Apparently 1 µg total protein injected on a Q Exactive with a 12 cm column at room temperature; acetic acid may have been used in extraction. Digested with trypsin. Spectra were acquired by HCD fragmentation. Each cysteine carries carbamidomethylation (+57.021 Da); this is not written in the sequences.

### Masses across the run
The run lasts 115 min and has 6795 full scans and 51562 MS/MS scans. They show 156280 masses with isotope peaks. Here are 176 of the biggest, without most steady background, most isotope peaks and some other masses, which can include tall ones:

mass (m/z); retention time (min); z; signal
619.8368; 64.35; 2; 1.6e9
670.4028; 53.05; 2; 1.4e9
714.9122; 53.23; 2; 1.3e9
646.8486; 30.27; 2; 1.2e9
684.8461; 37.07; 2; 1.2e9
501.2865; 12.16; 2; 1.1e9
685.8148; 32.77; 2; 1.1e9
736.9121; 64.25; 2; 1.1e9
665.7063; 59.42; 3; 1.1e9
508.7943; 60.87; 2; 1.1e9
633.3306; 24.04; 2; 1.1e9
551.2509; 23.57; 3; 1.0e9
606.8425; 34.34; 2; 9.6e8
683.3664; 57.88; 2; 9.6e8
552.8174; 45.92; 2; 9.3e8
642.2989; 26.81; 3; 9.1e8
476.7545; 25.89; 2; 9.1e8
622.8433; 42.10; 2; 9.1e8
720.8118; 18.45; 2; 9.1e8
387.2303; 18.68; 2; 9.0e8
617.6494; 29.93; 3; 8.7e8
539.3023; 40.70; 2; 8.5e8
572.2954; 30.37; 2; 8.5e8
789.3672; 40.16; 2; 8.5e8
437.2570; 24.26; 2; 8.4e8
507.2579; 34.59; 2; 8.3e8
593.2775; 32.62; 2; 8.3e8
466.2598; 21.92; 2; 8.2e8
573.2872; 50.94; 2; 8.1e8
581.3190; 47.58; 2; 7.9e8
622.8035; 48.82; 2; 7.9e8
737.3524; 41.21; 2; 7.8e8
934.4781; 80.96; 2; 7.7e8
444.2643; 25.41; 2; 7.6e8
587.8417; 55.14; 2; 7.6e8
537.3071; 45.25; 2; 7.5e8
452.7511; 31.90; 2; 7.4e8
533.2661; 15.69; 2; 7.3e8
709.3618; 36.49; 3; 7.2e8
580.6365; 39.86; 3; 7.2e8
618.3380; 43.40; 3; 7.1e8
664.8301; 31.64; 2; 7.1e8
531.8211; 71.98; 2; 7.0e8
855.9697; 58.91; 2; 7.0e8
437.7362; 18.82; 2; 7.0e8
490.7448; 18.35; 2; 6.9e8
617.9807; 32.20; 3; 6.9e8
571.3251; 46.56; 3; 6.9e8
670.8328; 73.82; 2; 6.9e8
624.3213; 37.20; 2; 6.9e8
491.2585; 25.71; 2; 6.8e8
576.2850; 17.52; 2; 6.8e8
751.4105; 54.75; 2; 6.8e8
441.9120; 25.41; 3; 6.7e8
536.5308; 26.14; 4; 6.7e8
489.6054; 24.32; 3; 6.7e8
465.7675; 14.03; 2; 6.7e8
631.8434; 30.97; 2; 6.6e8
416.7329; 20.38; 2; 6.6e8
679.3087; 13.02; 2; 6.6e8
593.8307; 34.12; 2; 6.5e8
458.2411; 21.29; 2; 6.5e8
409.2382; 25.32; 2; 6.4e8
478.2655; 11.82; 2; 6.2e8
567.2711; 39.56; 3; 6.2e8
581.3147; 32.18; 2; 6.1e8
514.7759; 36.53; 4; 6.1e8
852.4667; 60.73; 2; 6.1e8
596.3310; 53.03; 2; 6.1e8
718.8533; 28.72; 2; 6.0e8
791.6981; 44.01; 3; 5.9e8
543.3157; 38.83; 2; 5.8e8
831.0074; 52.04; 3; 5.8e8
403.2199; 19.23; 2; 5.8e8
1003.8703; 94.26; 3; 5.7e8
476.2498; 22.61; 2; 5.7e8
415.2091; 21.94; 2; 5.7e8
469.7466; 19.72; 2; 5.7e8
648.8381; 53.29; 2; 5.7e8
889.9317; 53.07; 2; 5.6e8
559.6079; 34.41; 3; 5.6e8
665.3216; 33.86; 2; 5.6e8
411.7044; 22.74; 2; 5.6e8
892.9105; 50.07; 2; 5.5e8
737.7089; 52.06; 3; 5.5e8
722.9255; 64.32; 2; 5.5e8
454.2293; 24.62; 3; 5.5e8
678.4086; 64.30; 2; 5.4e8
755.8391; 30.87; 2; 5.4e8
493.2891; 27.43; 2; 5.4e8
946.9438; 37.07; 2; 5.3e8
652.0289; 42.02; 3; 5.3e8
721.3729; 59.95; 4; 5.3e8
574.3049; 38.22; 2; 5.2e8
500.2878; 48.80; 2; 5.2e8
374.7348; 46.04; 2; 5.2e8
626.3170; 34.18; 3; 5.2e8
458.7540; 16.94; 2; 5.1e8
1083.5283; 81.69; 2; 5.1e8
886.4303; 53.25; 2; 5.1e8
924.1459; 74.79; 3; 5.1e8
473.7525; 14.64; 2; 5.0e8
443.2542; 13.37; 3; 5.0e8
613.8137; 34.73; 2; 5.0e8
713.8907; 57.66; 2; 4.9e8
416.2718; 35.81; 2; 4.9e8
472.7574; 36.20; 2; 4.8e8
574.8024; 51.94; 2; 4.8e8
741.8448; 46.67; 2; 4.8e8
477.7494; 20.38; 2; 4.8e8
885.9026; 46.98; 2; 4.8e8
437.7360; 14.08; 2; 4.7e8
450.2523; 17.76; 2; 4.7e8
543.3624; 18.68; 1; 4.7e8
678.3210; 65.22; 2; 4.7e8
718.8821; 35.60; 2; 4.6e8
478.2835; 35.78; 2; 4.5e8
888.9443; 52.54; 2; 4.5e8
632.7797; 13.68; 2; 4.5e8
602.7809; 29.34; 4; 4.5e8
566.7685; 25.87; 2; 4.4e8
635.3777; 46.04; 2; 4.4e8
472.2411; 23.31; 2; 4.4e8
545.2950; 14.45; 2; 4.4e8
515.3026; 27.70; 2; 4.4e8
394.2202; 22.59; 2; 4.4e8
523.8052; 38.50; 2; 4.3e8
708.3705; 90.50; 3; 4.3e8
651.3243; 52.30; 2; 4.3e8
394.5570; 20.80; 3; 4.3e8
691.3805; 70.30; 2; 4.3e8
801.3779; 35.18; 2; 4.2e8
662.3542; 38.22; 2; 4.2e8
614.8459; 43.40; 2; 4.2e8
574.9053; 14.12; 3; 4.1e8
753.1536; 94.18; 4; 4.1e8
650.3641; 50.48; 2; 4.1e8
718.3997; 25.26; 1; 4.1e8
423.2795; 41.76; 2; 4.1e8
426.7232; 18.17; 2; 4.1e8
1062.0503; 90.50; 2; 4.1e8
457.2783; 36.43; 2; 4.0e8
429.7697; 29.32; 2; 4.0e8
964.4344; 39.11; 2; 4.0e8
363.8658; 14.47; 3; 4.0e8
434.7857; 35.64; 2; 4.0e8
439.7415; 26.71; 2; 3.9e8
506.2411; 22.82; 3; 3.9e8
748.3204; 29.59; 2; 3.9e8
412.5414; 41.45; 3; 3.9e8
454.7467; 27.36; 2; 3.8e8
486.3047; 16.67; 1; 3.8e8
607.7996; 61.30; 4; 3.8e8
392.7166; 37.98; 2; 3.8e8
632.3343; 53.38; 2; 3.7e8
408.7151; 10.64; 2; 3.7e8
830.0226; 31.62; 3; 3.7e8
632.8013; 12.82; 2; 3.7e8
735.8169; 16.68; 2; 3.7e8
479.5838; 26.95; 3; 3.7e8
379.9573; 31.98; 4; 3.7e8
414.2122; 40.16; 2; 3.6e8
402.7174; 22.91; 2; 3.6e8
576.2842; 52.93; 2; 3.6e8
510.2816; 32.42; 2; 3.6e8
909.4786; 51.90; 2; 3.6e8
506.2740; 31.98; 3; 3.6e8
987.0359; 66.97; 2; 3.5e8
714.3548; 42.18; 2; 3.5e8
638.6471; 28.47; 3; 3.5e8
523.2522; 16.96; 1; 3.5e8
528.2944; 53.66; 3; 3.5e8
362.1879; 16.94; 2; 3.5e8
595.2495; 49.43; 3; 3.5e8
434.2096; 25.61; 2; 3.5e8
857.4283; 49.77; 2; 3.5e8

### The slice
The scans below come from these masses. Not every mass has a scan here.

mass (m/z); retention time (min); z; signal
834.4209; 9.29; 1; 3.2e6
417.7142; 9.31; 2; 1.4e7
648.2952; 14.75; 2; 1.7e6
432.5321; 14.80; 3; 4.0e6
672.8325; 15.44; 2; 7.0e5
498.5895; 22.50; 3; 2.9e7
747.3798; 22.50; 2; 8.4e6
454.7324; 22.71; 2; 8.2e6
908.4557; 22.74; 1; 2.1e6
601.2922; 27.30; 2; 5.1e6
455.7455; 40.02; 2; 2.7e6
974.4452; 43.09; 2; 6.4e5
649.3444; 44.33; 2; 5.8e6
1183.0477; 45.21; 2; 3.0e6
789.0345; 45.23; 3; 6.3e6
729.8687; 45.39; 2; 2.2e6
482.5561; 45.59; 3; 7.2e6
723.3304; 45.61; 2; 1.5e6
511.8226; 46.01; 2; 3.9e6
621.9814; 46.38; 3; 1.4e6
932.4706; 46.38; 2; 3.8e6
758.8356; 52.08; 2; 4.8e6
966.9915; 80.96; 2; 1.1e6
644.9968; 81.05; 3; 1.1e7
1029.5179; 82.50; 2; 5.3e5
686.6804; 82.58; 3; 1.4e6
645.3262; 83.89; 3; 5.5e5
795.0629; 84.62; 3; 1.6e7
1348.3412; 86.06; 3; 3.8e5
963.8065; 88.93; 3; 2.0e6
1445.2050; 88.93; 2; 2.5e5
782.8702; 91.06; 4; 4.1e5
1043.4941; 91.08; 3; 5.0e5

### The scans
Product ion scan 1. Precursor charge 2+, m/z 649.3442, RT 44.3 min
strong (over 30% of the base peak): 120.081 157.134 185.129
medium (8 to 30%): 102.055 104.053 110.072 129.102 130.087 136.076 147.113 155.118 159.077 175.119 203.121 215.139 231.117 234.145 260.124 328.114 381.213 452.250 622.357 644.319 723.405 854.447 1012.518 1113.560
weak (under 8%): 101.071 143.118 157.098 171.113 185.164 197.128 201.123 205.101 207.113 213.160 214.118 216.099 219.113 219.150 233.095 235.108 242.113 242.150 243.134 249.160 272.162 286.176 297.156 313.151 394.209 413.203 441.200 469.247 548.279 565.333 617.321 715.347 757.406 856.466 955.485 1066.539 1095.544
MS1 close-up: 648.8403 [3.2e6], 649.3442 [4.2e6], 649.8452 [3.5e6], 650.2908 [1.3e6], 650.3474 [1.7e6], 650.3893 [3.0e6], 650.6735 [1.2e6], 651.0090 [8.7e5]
Explained peaks: [(104.05, "imm. M"), (120.08, "imm. F"), (129.10, "y1-H2O"), (130.09, "y1-NH3"), (143.12, "internal GI-CO"), (147.11, "y1"), (157.13, "a2"), (159.08, "internal TG"), (171.11, "internal GI"), (185.13, "b2"), (197.13, "internal IT-H2O"), (205.10, "internal TM-CO"), (207.11, "internal FS-CO"), (215.14, "internal IT"), (219.11, "internal AF"), (233.10, "internal TM"), (234.15, "y2"), (235.11, "internal FS"), (242.11, "internal TGT-H2O"), (242.15, "internal GIA"), (260.12, "internal TGT"), (272.16, "internal ITG"), (286.18, "b3"), (381.21, "y3"), (452.25, "y4"), (469.25, "y9-H2O^2"), (548.28, "y11-H2O^2"), (565.33, "y5"), (622.36, "y6"), (715.35, "b8-H2O"), (723.41, "y7"), (854.45, "y8"), (955.49, "y9"), (1012.52, "y10"), (1095.54, "y11-H2O"), (1113.56, "y11")]
Peptide: AITGTMTGIAFSK (secure)

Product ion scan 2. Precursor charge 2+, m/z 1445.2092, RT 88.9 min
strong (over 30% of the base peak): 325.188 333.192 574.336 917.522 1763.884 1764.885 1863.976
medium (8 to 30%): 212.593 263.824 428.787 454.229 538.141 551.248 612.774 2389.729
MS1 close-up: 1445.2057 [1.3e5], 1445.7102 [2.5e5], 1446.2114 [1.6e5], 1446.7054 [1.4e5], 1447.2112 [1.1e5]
Explained peaks: [(325.19, "internal PLN"), (333.19, "y2"), (454.23, "internal PLNE"), (574.34, "y5"), (917.52, "y8"), (1763.88, "y16"), (1764.89, "y16+i")]
Peptide: NMDPLNENVVGLMQNSTDPFVAGIWK (uncertain)

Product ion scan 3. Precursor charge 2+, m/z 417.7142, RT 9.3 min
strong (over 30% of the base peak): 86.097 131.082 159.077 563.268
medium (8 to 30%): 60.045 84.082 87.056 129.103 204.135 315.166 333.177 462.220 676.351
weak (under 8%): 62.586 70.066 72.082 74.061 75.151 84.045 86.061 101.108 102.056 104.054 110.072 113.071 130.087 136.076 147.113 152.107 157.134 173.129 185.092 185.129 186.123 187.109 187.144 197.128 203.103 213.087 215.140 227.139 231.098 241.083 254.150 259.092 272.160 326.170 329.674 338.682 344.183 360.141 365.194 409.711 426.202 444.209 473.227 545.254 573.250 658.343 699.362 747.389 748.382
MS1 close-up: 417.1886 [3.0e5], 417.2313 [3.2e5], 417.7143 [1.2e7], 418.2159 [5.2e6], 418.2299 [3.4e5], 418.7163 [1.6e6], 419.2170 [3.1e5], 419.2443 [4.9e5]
Explained peaks: [(60.05, "a1"), (74.06, "imm. T"), (84.05, "imm. E-H2O"), (84.08, "imm. K-NH3"), (86.10, "imm. L/I"), (101.11, "imm. K"), (102.06, "imm. E"), (129.10, "y1-H2O"), (130.09, "y1-NH3"), (131.08, "a2"), (147.11, "y1"), (157.13, "internal AL-CO"), (159.08, "b2"), (185.13, "internal AL"), (186.12, "y2-H2O"), (187.11, "y2-NH3"), (187.14, "internal LT-CO"), (197.13, "internal LT-H2O"), (203.10, "internal TE-CO"), (204.14, "y2"), (213.09, "internal TE-H2O"), (215.14, "internal LT"), (231.10, "internal TE"), (241.08, "internal EE-H2O"), (254.15, "b3-H2O"), (259.09, "internal EE"), (272.16, "b3"), (315.17, "y3-H2O"), (326.17, "internal LTE-H2O"), (329.67, "y6-H2O^2"), (333.18, "y3"), (338.68, "y6^2"), (344.18, "internal LTE"), (360.14, "internal TEE"), (365.19, "y7-H2O^2"), (444.21, "y4-H2O"), (462.22, "y4"), (473.23, "internal LTEE"), (545.25, "y5-H2O"), (563.27, "y5"), (658.34, "y6-H2O"), (676.35, "y6"), (747.39, "y7")]
Peptide: SALTEEGK (secure)

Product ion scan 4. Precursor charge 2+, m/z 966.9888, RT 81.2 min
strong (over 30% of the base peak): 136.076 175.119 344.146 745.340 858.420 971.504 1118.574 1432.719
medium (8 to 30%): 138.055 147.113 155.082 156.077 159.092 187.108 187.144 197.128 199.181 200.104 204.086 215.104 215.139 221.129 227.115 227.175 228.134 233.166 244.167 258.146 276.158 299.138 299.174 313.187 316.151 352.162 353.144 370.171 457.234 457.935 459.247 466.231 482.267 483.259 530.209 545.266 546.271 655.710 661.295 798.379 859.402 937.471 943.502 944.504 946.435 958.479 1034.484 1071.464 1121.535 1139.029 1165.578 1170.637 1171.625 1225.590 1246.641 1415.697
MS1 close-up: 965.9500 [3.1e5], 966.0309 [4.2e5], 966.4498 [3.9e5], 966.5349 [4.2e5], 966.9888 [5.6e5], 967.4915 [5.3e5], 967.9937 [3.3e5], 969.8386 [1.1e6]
Explained peaks: [(159.09, "imm. W"), (175.12, "y1"), (200.10, "b2"), (370.17, "b4-H2O"), (459.25, "y3"), (483.26, "b5-H2O"), (745.34, "y6"), (798.38, "b7-NH3"), (858.42, "y7"), (958.48, "precursor-NH3^2"), (971.50, "y8"), (1118.57, "y9"), (1170.64, "b10-H2O"), (1171.63, "b10-NH3"), (1246.64, "y10"), (1415.70, "y11-NH3"), (1432.72, "y11")]
Peptide: QASTIWQFLLGNDFHR (secure)

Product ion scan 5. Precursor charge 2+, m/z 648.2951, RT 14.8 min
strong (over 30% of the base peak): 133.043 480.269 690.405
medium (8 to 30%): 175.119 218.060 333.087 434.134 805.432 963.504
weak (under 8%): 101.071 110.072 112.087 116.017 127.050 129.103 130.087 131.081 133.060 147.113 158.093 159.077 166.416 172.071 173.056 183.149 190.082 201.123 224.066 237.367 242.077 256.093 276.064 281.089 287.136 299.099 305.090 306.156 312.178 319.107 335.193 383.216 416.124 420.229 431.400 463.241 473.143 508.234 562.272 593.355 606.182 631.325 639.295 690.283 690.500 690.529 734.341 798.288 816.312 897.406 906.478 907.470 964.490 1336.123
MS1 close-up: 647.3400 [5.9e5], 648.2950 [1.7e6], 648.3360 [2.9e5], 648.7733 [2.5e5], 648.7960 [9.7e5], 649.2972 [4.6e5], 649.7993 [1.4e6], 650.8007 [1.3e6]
Explained peaks: [(110.07, "imm. H"), (112.09, "imm. R-NH3"), (131.08, "internal GT-CO"), (133.04, "imm. C(cam)"), (158.09, "y1-NH3"), (159.08, "internal GT"), (173.06, "b2"), (175.12, "y1"), (218.06, "internal CG"), (276.06, "internal DC"), (305.09, "a3"), (306.16, "internal PAH"), (312.18, "y2"), (319.11, "internal CGT"), (333.09, "b3"), (383.22, "y3"), (434.13, "internal DCGT"), (463.24, "y4-NH3"), (473.14, "b5-H2O"), (480.27, "y4"), (562.27, "y10^2"), (593.36, "y5"), (606.18, "b6"), (639.30, "precursor-H2O^2"), (690.41, "y6"), (805.43, "y7"), (816.31, "b8"), (906.48, "y8"), (963.50, "y9")]
Peptide: GDCGTDPLPAHR (secure)

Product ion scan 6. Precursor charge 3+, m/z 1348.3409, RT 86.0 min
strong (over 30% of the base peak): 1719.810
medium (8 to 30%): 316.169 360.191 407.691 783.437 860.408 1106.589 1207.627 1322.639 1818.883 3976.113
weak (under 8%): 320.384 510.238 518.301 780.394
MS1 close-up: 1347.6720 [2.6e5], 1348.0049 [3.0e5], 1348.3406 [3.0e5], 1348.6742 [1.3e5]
Explained peaks: [(316.17, "b3"), (783.44, "b8"), (860.41, "y15^2"), (1106.59, "y9"), (1207.63, "y10"), (1322.64, "y11"), (1719.81, "y15"), (1818.88, "y16")]
Peptide: MAIPTIGVVDSNSDPAYLTYLVPANDDTPQSTEYLLR isolated at M+3 (uncertain)

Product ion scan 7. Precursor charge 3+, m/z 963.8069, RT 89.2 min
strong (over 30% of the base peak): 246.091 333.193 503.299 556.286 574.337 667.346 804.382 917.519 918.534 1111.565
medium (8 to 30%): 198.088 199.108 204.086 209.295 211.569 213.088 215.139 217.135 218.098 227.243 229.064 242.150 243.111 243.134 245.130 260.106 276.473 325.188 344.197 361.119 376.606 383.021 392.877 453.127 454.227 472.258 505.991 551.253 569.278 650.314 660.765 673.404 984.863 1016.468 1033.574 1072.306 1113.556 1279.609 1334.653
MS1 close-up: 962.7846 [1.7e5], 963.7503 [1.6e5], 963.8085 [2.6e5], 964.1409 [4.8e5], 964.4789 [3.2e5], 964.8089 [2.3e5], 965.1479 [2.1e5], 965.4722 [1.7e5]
Explained peaks: [(218.10, "a2"), (229.06, "b2-NH3"), (242.15, "internal AGI"), (246.09, "b2"), (325.19, "internal PLN"), (333.19, "y2"), (344.20, "internal PFV"), (361.12, "b3"), (454.23, "internal PLNE"), (472.26, "internal PFVAG"), (503.30, "y4"), (574.34, "y5"), (667.35, "internal PLNENV"), (673.40, "y6"), (917.52, "y8"), (1279.61, "b12-NH3")]
Peptide: NMDPLNENVVGLMQNSTDPFVAGIWK (probable)

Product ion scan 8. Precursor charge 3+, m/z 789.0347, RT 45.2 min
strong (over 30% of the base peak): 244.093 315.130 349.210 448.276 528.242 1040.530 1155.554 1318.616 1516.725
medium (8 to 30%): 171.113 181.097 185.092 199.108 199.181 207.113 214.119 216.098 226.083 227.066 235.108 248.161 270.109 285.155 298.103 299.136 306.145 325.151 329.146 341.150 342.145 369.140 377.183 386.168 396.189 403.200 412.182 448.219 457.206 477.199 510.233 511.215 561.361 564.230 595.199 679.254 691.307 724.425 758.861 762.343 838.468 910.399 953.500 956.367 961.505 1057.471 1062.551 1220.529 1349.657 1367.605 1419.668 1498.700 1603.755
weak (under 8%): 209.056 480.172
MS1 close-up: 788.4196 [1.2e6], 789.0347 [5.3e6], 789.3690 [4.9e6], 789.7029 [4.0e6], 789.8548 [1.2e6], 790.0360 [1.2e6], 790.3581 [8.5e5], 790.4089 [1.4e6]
Explained peaks: [(171.11, "internal PT-CO"), (181.10, "internal PT-H2O"), (185.09, "internal SP"), (199.11, "internal PT"), (207.11, "internal AY-CO"), (214.12, "internal AAA"), (216.10, "a2"), (226.08, "b2-H2O"), (227.07, "b2-NH3"), (235.11, "internal AY"), (244.09, "b2"), (248.16, "y2"), (285.16, "internal AAAA"), (298.10, "b3-NH3"), (306.15, "internal AAY"), (315.13, "b3"), (349.21, "y3"), (369.14, "b4-NH3"), (377.18, "internal AAAY"), (386.17, "b4"), (448.28, "y4"), (457.21, "b5"), (477.20, "internal PTYD"), (480.17, "internal SDNY"), (510.23, "b6-H2O"), (511.22, "b6-NH3"), (528.24, "b6"), (561.36, "y5"), (564.23, "internal PTYDS"), (679.25, "internal PTYDSD"), (691.31, "b7"), (724.43, "y6"), (758.86, "y13^2"), (762.34, "b8"), (838.47, "y7"), (953.50, "y8"), (1040.53, "y9"), (1155.55, "y10"), (1318.62, "y11"), (1419.67, "y12"), (1498.70, "y13-H2O"), (1516.73, "y13"), (1603.76, "y14")]
Peptide: DQAAAAYASPTYDSDNYIVTTK (secure)

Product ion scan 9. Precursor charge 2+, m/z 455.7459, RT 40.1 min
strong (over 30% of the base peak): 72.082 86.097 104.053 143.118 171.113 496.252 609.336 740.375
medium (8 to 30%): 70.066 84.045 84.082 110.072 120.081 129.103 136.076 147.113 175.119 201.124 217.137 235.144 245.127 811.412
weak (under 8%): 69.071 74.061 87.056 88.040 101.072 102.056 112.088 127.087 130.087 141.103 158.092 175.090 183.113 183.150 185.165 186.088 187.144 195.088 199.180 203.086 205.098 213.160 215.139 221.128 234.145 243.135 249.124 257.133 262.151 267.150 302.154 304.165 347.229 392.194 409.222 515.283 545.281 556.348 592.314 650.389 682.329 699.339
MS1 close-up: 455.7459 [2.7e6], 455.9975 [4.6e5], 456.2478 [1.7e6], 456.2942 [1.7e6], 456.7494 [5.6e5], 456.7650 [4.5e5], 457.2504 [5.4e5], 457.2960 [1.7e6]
Explained peaks: [(72.08, "imm. V"), (86.10, "imm. L/I"), (104.05, "imm. M"), (112.09, "imm. R-NH3"), (120.08, "imm. F"), (143.12, "a2"), (158.09, "y1-NH3"), (171.11, "b2"), (175.09, "internal AM-CO"), (175.12, "y1"), (183.11, "internal LS-H2O"), (201.12, "internal LS"), (203.09, "internal AM"), (245.13, "y2-NH3"), (262.15, "y2"), (302.15, "b3"), (392.19, "y3-NH3"), (409.22, "y3"), (496.25, "y4"), (592.31, "y5-NH3"), (609.34, "y5"), (740.38, "y6"), (811.41, "y7")]
Peptide: VAMLSFSR (secure)

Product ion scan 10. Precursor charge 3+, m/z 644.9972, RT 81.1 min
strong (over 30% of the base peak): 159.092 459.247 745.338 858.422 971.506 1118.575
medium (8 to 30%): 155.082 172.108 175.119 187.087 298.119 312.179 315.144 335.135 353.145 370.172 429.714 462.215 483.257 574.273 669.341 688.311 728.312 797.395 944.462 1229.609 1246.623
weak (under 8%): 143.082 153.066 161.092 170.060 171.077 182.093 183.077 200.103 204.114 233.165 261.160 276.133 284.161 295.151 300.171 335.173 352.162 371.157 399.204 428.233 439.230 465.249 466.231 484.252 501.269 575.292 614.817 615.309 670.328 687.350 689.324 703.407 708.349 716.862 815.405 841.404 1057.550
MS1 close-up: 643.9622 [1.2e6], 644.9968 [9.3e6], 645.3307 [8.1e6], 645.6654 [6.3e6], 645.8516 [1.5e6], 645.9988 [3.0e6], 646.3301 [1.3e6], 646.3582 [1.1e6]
Same neutral mass as scan 4, in a different charge state and at about the same time. Shared peaks include that scan's b2, y1, y3, y6, y7, y8, y9 and y10.
Explained peaks: [(159.09, "imm. W"), (172.11, "a2"), (175.12, "y1"), (182.09, "b2-H2O"), (183.08, "b2-NH3"), (200.10, "b2"), (233.17, "internal FL-CO"), (261.16, "internal FL"), (276.13, "internal QF"), (295.15, "y2-NH3"), (300.17, "internal IW"), (312.18, "y2"), (315.14, "internal WQ"), (370.17, "b4-H2O"), (371.16, "b4-NH3"), (428.23, "internal IWQ"), (429.71, "y7^2"), (459.25, "y3"), (462.22, "internal WQF"), (483.26, "b5-H2O"), (501.27, "b5"), (574.27, "y4"), (614.82, "y10-H2O^2"), (615.31, "y10-NH3^2"), (669.34, "b6-H2O"), (687.35, "b6"), (688.31, "y5"), (708.35, "y11-NH3^2"), (716.86, "y11^2"), (728.31, "y6-NH3"), (745.34, "y6"), (797.40, "b7-H2O"), (815.41, "b7"), (841.40, "y7-NH3"), (858.42, "y7"), (944.46, "b8-H2O"), (971.51, "y8"), (1057.55, "b9-H2O"), (1118.58, "y9"), (1229.61, "y10-NH3"), (1246.62, "y10")]
Peptide: QASTIWQFLLGNDFHR (secure)

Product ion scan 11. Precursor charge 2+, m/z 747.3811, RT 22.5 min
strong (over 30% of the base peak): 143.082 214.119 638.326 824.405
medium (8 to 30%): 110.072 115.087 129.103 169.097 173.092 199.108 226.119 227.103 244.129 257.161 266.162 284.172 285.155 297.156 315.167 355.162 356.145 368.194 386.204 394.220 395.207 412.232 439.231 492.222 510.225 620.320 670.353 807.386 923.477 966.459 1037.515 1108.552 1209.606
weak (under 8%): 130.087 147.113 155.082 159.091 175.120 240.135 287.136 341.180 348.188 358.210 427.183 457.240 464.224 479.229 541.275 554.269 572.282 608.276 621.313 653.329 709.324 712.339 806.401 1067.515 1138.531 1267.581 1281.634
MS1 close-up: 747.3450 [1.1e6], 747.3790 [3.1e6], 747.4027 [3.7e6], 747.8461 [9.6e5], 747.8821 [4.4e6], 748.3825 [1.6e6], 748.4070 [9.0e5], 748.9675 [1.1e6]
Explained peaks: [(110.07, "imm. H"), (115.09, "a2"), (129.10, "y1-H2O"), (130.09, "y1-NH3"), (143.08, "b2"), (147.11, "y1"), (155.08, "internal AT-H2O"), (159.09, "imm. W"), (173.09, "internal AT"), (199.11, "internal PE-CO"), (214.12, "b3"), (226.12, "internal AAT-H2O"), (227.10, "internal PE"), (244.13, "internal AAT"), (257.16, "a4"), (266.16, "y2-H2O"), (284.17, "y2"), (285.16, "b4"), (287.14, "internal TAN"), (315.17, "internal AAAT"), (355.16, "internal PEQ"), (358.21, "a5"), (368.19, "b5-H2O"), (386.20, "b5"), (394.22, "y3-H2O"), (395.21, "y3-NH3"), (412.23, "y3"), (439.23, "b6-H2O"), (457.24, "b6"), (492.22, "internal PEQH"), (541.28, "y4"), (620.32, "y5-H2O"), (638.33, "y5"), (653.33, "b8-NH3"), (670.35, "b8"), (806.40, "y6-H2O"), (807.39, "y6-NH3"), (824.41, "y6"), (923.48, "y7"), (1037.52, "y8"), (1108.55, "y9"), (1209.61, "y10")]
Peptide: AAAATANVWPEQHK (secure)

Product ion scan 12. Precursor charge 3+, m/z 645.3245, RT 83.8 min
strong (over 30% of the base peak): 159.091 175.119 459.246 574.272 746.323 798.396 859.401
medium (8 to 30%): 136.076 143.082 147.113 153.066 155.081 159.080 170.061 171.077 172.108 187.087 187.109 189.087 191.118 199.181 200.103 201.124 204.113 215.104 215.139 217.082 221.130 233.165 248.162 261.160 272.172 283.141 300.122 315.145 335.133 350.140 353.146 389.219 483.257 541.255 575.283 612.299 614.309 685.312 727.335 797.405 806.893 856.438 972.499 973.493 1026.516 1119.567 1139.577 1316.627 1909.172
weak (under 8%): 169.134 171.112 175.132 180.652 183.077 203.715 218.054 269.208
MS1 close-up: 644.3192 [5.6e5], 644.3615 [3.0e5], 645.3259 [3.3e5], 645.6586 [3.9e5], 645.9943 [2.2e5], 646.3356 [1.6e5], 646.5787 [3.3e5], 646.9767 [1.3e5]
Against scan 10, the neutral mass is about 0.98 Da heavier. Recurring here: that scan's b2, y1, y3 and y4. Moved by the same mass: that scan's y6 to 746.32, y7 to 859.40, y8 to 972.50, y9 to 1119.57.
Explained peaks: [(159.09, "imm. W"), (172.11, "a2"), (175.12, "y1"), (183.08, "b2-NH3"), (200.10, "b2"), (389.22, "internal QFL"), (459.25, "y3"), (483.26, "b5-H2O"), (574.27, "y4"), (746.32, "y6"), (797.41, "b7-H2O"), (859.40, "y7"), (972.50, "y8"), (1119.57, "y9")]
Peptide: QASTIWQFLLGN[+0.9840]DFHR (secure)

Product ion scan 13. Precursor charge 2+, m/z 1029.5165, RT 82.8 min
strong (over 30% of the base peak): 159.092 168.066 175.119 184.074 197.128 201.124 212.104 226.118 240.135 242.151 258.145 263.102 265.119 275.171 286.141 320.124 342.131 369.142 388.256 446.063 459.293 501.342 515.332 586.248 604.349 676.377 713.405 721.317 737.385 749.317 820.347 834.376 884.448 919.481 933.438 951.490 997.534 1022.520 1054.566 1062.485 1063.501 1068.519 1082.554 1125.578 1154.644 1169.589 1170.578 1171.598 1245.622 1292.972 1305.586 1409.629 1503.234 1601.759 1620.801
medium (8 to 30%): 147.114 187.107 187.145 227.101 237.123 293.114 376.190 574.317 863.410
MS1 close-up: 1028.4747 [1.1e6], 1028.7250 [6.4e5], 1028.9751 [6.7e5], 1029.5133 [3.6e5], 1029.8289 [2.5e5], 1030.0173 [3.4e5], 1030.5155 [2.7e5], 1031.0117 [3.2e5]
Explained peaks: [(147.11, "y1"), (212.10, "b3"), (258.15, "y2-NH3"), (275.17, "y2"), (388.26, "y3"), (459.29, "y4"), (574.32, "y5"), (586.25, "b7"), (721.32, "a8"), (737.39, "y6"), (749.32, "b8"), (820.35, "b9"), (884.45, "y7"), (933.44, "b10"), (997.53, "y8"), (1125.58, "y9")]
Peptide: PGGGTTDYAIQIFYDALQK (secure)

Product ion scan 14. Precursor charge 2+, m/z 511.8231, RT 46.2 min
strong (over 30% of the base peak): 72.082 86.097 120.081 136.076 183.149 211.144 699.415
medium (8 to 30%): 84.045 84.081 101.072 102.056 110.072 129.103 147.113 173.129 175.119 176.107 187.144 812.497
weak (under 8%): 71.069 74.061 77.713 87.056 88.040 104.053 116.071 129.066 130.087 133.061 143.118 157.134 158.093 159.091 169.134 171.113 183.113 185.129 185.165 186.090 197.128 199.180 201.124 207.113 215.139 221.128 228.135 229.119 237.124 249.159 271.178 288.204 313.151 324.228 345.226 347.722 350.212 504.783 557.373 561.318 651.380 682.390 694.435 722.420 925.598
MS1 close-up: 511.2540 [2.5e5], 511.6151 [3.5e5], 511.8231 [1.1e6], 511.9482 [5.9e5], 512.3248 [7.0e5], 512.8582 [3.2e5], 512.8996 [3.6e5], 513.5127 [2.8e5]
Explained peaks: [(72.08, "imm. V"), (74.06, "imm. T"), (86.10, "imm. L/I"), (87.06, "imm. N"), (158.09, "y1-NH3"), (175.12, "y1"), (183.15, "a2"), (211.14, "b2"), (228.14, "internal NL"), (313.15, "internal PTN"), (324.23, "b3"), (350.21, "y6^2"), (682.39, "y6-NH3"), (699.42, "y6"), (812.50, "y7")]
Peptide: PLIPTNLVR (favoured); PLLPSQLVR (outside chance)
More than one sequence is compatible with the scan.

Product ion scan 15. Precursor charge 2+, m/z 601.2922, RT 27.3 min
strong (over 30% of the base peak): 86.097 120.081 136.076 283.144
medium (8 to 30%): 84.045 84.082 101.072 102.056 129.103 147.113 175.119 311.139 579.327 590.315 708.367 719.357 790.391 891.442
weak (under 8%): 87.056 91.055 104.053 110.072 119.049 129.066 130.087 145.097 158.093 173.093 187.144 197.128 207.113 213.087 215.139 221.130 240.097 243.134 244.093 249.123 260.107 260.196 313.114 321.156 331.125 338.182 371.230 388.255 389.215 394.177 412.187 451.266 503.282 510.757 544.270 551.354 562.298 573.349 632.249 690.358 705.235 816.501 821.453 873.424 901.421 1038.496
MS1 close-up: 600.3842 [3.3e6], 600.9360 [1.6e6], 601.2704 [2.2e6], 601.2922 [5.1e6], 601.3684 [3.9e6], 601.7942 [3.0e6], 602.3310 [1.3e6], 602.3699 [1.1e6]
Explained peaks: [(84.05, "imm. E-H2O"), (84.08, "imm. K-NH3"), (86.10, "imm. L/I"), (101.07, "imm. Q"), (102.06, "imm. E"), (120.08, "imm. F"), (129.10, "y1-H2O"), (130.09, "y1-NH3"), (136.08, "imm. Y"), (145.10, "internal TA-CO"), (147.11, "y1"), (173.09, "internal TA"), (221.13, "internal FT-CO"), (244.09, "internal DQ"), (249.12, "internal FT"), (260.20, "y2"), (283.14, "a2"), (311.14, "b2"), (313.11, "internal SDQ-H2O"), (331.13, "internal SDQ"), (371.23, "y3-NH3"), (388.26, "y3"), (394.18, "b3-H2O"), (412.19, "b3"), (503.28, "y4"), (510.76, "y9-H2O^2"), (590.32, "y5"), (719.36, "y6"), (790.39, "y7"), (873.42, "y8-H2O"), (891.44, "y8")]
Peptide: YFTAESDQIK (secure)

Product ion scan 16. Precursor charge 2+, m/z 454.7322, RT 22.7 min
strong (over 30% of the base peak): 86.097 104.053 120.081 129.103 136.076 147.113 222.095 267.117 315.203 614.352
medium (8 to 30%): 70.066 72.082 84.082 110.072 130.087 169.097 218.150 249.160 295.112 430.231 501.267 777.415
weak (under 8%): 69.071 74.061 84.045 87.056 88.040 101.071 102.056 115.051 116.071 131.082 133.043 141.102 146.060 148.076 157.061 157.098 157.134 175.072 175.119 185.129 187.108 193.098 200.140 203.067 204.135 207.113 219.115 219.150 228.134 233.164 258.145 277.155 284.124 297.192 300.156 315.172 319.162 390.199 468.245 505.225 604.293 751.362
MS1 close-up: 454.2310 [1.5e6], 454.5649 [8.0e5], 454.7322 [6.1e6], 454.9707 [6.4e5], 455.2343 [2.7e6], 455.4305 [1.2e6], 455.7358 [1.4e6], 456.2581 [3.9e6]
Explained peaks: [(70.07, "imm. P"), (84.08, "imm. K-NH3"), (86.10, "imm. L/I"), (88.04, "imm. D"), (104.05, "imm. M"), (129.10, "y1-H2O"), (130.09, "y1-NH3"), (136.08, "imm. Y"), (141.10, "internal PA-CO"), (147.11, "y1"), (157.13, "internal IA-CO"), (169.10, "internal PA"), (185.13, "internal IA"), (200.14, "y2-H2O"), (218.15, "y2"), (249.16, "internal YI-CO"), (267.12, "a2"), (277.16, "internal YI"), (284.12, "internal ADP"), (295.11, "b2"), (297.19, "y3-H2O"), (300.16, "internal IAD"), (315.20, "y3"), (430.23, "y4"), (501.27, "y5"), (614.35, "y6"), (777.42, "y7")]
Peptide: MYIADPAK (secure)

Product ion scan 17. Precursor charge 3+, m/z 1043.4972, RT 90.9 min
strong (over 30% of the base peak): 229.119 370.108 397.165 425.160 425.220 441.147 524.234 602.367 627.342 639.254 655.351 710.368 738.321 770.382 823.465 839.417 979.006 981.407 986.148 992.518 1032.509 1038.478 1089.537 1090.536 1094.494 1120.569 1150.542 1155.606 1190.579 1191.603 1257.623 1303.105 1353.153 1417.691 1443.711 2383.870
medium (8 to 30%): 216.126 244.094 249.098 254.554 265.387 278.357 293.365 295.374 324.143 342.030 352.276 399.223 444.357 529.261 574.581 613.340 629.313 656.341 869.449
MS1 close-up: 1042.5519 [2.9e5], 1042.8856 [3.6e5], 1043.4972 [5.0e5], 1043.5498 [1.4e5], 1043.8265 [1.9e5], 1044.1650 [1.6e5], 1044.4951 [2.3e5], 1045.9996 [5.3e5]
Explained peaks: [(397.17, "a3"), (425.16, "b3"), (524.23, "b4"), (602.37, "y5"), (629.31, "y10^2"), (639.25, "b5"), (738.32, "b6"), (839.42, "y13^2"), (981.41, "b8"), (992.52, "y8"), (1094.49, "b9"), (1120.57, "y9"), (1257.62, "y10"), (1303.11, "y21^2"), (1443.71, "y11")]
Peptide: [+42.0106]-MNHVDVDQILEDYAWHQFQDVQSLR (secure)

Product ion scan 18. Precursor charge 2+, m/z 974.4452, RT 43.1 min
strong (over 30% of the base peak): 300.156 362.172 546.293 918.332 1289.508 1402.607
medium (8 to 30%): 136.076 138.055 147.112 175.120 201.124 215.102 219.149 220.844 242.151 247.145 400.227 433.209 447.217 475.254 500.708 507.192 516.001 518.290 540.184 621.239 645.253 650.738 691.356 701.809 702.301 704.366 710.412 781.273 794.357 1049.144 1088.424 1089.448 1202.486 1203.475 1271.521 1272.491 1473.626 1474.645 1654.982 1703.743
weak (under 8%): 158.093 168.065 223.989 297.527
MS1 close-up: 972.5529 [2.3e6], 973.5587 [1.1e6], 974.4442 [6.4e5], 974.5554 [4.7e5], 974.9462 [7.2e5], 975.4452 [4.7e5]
Explained peaks: [(158.09, "y1-NH3"), (175.12, "y1"), (201.12, "internal IS"), (215.10, "internal VD"), (219.15, "a2"), (247.15, "b2"), (300.16, "internal DLA"), (362.17, "b3"), (475.25, "b4"), (507.19, "y4"), (546.29, "b5"), (621.24, "y6"), (645.25, "y12^2"), (701.81, "y13^2"), (781.27, "y7"), (918.33, "y8"), (1088.42, "y10"), (1202.49, "y11"), (1271.52, "y12-H2O"), (1272.49, "y12-NH3"), (1289.51, "y12"), (1402.61, "y13"), (1473.63, "y14")]
Peptide: FVDLAISNGLHCGGCGDR (secure)

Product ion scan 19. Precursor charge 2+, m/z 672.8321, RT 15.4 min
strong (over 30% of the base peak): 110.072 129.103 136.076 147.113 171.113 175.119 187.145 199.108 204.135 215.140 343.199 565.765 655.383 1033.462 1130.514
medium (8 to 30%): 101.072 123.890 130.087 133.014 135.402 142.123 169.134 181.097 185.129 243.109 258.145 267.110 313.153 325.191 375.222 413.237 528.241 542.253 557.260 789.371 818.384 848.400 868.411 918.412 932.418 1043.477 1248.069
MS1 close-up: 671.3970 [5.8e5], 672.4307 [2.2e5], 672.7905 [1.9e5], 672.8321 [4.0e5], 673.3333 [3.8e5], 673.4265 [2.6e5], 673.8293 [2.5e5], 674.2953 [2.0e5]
Explained peaks: [(110.07, "imm. H"), (129.10, "y1-H2O"), (130.09, "y1-NH3"), (147.11, "y1"), (171.11, "internal TP-CO"), (181.10, "internal TP-H2O"), (187.15, "a2"), (199.11, "internal TP"), (204.14, "y2"), (215.14, "b2"), (267.11, "internal HE"), (413.24, "b4"), (557.26, "y5"), (565.77, "y10^2"), (818.38, "y7"), (932.42, "y8"), (1033.46, "y9"), (1130.51, "y10")]
Peptide: LTPTNFNSHEGK (secure)

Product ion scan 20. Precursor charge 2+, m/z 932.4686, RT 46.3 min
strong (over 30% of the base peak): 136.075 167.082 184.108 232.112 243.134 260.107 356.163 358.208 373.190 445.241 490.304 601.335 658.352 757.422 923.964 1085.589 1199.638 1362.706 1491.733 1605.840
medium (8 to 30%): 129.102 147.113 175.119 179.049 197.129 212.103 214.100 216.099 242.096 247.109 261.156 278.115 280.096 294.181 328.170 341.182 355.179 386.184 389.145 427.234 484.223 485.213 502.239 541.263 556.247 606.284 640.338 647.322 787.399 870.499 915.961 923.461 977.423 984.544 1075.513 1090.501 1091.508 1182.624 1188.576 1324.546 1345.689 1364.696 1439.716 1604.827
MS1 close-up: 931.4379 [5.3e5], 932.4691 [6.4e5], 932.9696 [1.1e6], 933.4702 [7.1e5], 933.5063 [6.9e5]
Explained peaks: [(129.10, "y1-H2O"), (136.08, "imm. Y"), (147.11, "y1"), (184.11, "internal PN-CO"), (212.10, "internal PN"), (216.10, "internal NT"), (232.11, "a2"), (242.10, "b2-H2O"), (243.13, "internal LE"), (260.11, "b2"), (261.16, "y2"), (278.12, "internal YN"), (341.18, "y3-NH3"), (355.18, "b3-H2O"), (356.16, "b3-NH3"), (358.21, "y3"), (373.19, "b3"), (427.23, "y4-H2O"), (445.24, "y4"), (484.22, "b4-H2O"), (485.21, "b4-NH3"), (502.24, "b4"), (601.34, "y6"), (640.34, "y7-H2O"), (658.35, "y7"), (757.42, "y8"), (870.50, "y9"), (923.46, "precursor-H2O^2"), (923.96, "precursor-NH3^2"), (984.54, "y10"), (1085.59, "y11"), (1090.50, "b9-NH3"), (1091.51, "b9-NH3+i"), (1182.62, "y12-NH3"), (1188.58, "b10-H2O"), (1199.64, "y12"), (1345.69, "y13-NH3"), (1362.71, "y13"), (1491.73, "y14"), (1604.83, "y15"), (1605.84, "y15+i")]
Peptide: QMLEYNTNLVGGVSPNK (secure)

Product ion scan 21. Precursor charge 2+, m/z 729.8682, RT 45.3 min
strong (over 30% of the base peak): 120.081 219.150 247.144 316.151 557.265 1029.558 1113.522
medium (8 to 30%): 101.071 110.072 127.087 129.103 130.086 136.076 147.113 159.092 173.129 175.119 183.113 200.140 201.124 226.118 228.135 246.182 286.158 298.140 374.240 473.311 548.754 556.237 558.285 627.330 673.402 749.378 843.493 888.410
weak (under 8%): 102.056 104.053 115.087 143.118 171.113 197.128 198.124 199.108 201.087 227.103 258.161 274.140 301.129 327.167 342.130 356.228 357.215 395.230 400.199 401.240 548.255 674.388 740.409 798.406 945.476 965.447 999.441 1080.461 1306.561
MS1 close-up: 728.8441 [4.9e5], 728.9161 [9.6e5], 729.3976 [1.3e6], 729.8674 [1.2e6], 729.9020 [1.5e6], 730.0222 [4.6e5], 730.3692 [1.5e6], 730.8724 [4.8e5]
Explained peaks: [(101.07, "imm. Q"), (120.08, "imm. F"), (129.10, "y1-H2O"), (130.09, "y1-NH3"), (136.08, "imm. Y"), (147.11, "y1"), (197.13, "internal VP"), (198.12, "internal PQ-CO"), (219.15, "a2"), (226.12, "internal PQ"), (247.14, "b2"), (327.17, "internal PQT"), (395.23, "y3"), (548.26, "y9-H2O^2"), (548.75, "y9-NH3^2"), (556.24, "internal PQTND"), (557.27, "y9^2"), (888.41, "y7"), (999.44, "y8-NH3"), (1113.52, "y9")]
Peptide: VFVPQTNDYFTK (secure)
Probably mixed in: LSDIGEGIAEVQVK (2+, m/z 729.40): b2 201.12, y2 246.18, b3 316.15, y3 374.24, y4 473.31, y8 843.49, y10 1029.56

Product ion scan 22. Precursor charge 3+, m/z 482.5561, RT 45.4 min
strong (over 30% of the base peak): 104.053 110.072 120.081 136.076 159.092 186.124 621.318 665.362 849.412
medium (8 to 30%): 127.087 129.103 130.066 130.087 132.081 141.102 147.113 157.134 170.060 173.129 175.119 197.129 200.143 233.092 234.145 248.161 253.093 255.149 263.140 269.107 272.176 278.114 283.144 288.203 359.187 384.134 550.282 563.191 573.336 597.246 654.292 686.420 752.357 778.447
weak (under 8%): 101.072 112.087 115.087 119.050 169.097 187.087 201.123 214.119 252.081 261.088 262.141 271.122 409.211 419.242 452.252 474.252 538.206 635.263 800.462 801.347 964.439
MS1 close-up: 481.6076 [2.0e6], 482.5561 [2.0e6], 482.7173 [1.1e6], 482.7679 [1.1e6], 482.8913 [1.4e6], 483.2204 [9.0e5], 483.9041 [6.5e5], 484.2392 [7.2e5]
Explained peaks: [(104.05, "imm. M"), (110.07, "imm. H"), (112.09, "imm. R-NH3"), (120.08, "imm. F"), (186.12, "a2"), (214.12, "b2"), (263.14, "y2"), (359.19, "internal AMR"), (384.13, "internal MHD"), (419.24, "y3"), (550.28, "y4"), (597.25, "b5"), (621.32, "y5"), (752.36, "y6"), (849.41, "y7"), (964.44, "y8")]
Peptide: NVMHDPMAMRPF (secure)

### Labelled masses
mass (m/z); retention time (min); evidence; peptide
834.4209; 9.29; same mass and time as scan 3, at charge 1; SALTEEGK
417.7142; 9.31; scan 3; SALTEEGK
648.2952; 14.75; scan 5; GDCGTDPLPAHR
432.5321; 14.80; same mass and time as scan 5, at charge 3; GDCGTDPLPAHR
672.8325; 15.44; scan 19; LTPTNFNSHEGK
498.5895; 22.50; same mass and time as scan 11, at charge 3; AAAATANVWPEQHK
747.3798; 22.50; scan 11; AAAATANVWPEQHK
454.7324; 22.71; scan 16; MYIADPAK
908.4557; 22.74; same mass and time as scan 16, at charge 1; MYIADPAK
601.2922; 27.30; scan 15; YFTAESDQIK
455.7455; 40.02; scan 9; VAMLSFSR
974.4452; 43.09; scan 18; FVDLAISNGLHCGGCGDR
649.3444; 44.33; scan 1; AITGTMTGIAFSK
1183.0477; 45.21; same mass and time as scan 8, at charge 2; DQAAAAYASPTYDSDNYIVTTK
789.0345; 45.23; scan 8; DQAAAAYASPTYDSDNYIVTTK
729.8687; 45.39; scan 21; VFVPQTNDYFTK
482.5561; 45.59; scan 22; NVMHDPMAMRPF
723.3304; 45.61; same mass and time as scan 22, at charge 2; NVMHDPMAMRPF
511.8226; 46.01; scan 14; PLIPTNLVR (uncertain)
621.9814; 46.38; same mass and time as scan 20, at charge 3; QMLEYNTNLVGGVSPNK
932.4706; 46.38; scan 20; QMLEYNTNLVGGVSPNK
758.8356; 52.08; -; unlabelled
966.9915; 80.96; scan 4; QASTIWQFLLGNDFHR
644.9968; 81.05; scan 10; QASTIWQFLLGNDFHR
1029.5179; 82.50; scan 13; PGGGTTDYAIQIFYDALQK
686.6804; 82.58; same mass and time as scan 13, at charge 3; PGGGTTDYAIQIFYDALQK
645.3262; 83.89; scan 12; QASTIWQFLLGN[+0.9840]DFHR
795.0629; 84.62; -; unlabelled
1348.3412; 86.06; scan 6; MAIPTIGVVDSNSDPAYLTYLVPANDDTPQSTEYLLR isolated at M+3 (uncertain)
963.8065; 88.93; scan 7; NMDPLNENVVGLMQNSTDPFVAGIWK
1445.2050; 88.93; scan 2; NMDPLNENVVGLMQNSTDPFVAGIWK (uncertain)
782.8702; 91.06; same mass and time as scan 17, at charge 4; [+42.0106]-MNHVDVDQILEDYAWHQFQDVQSLR
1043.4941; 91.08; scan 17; [+42.0106]-MNHVDVDQILEDYAWHQFQDVQSLR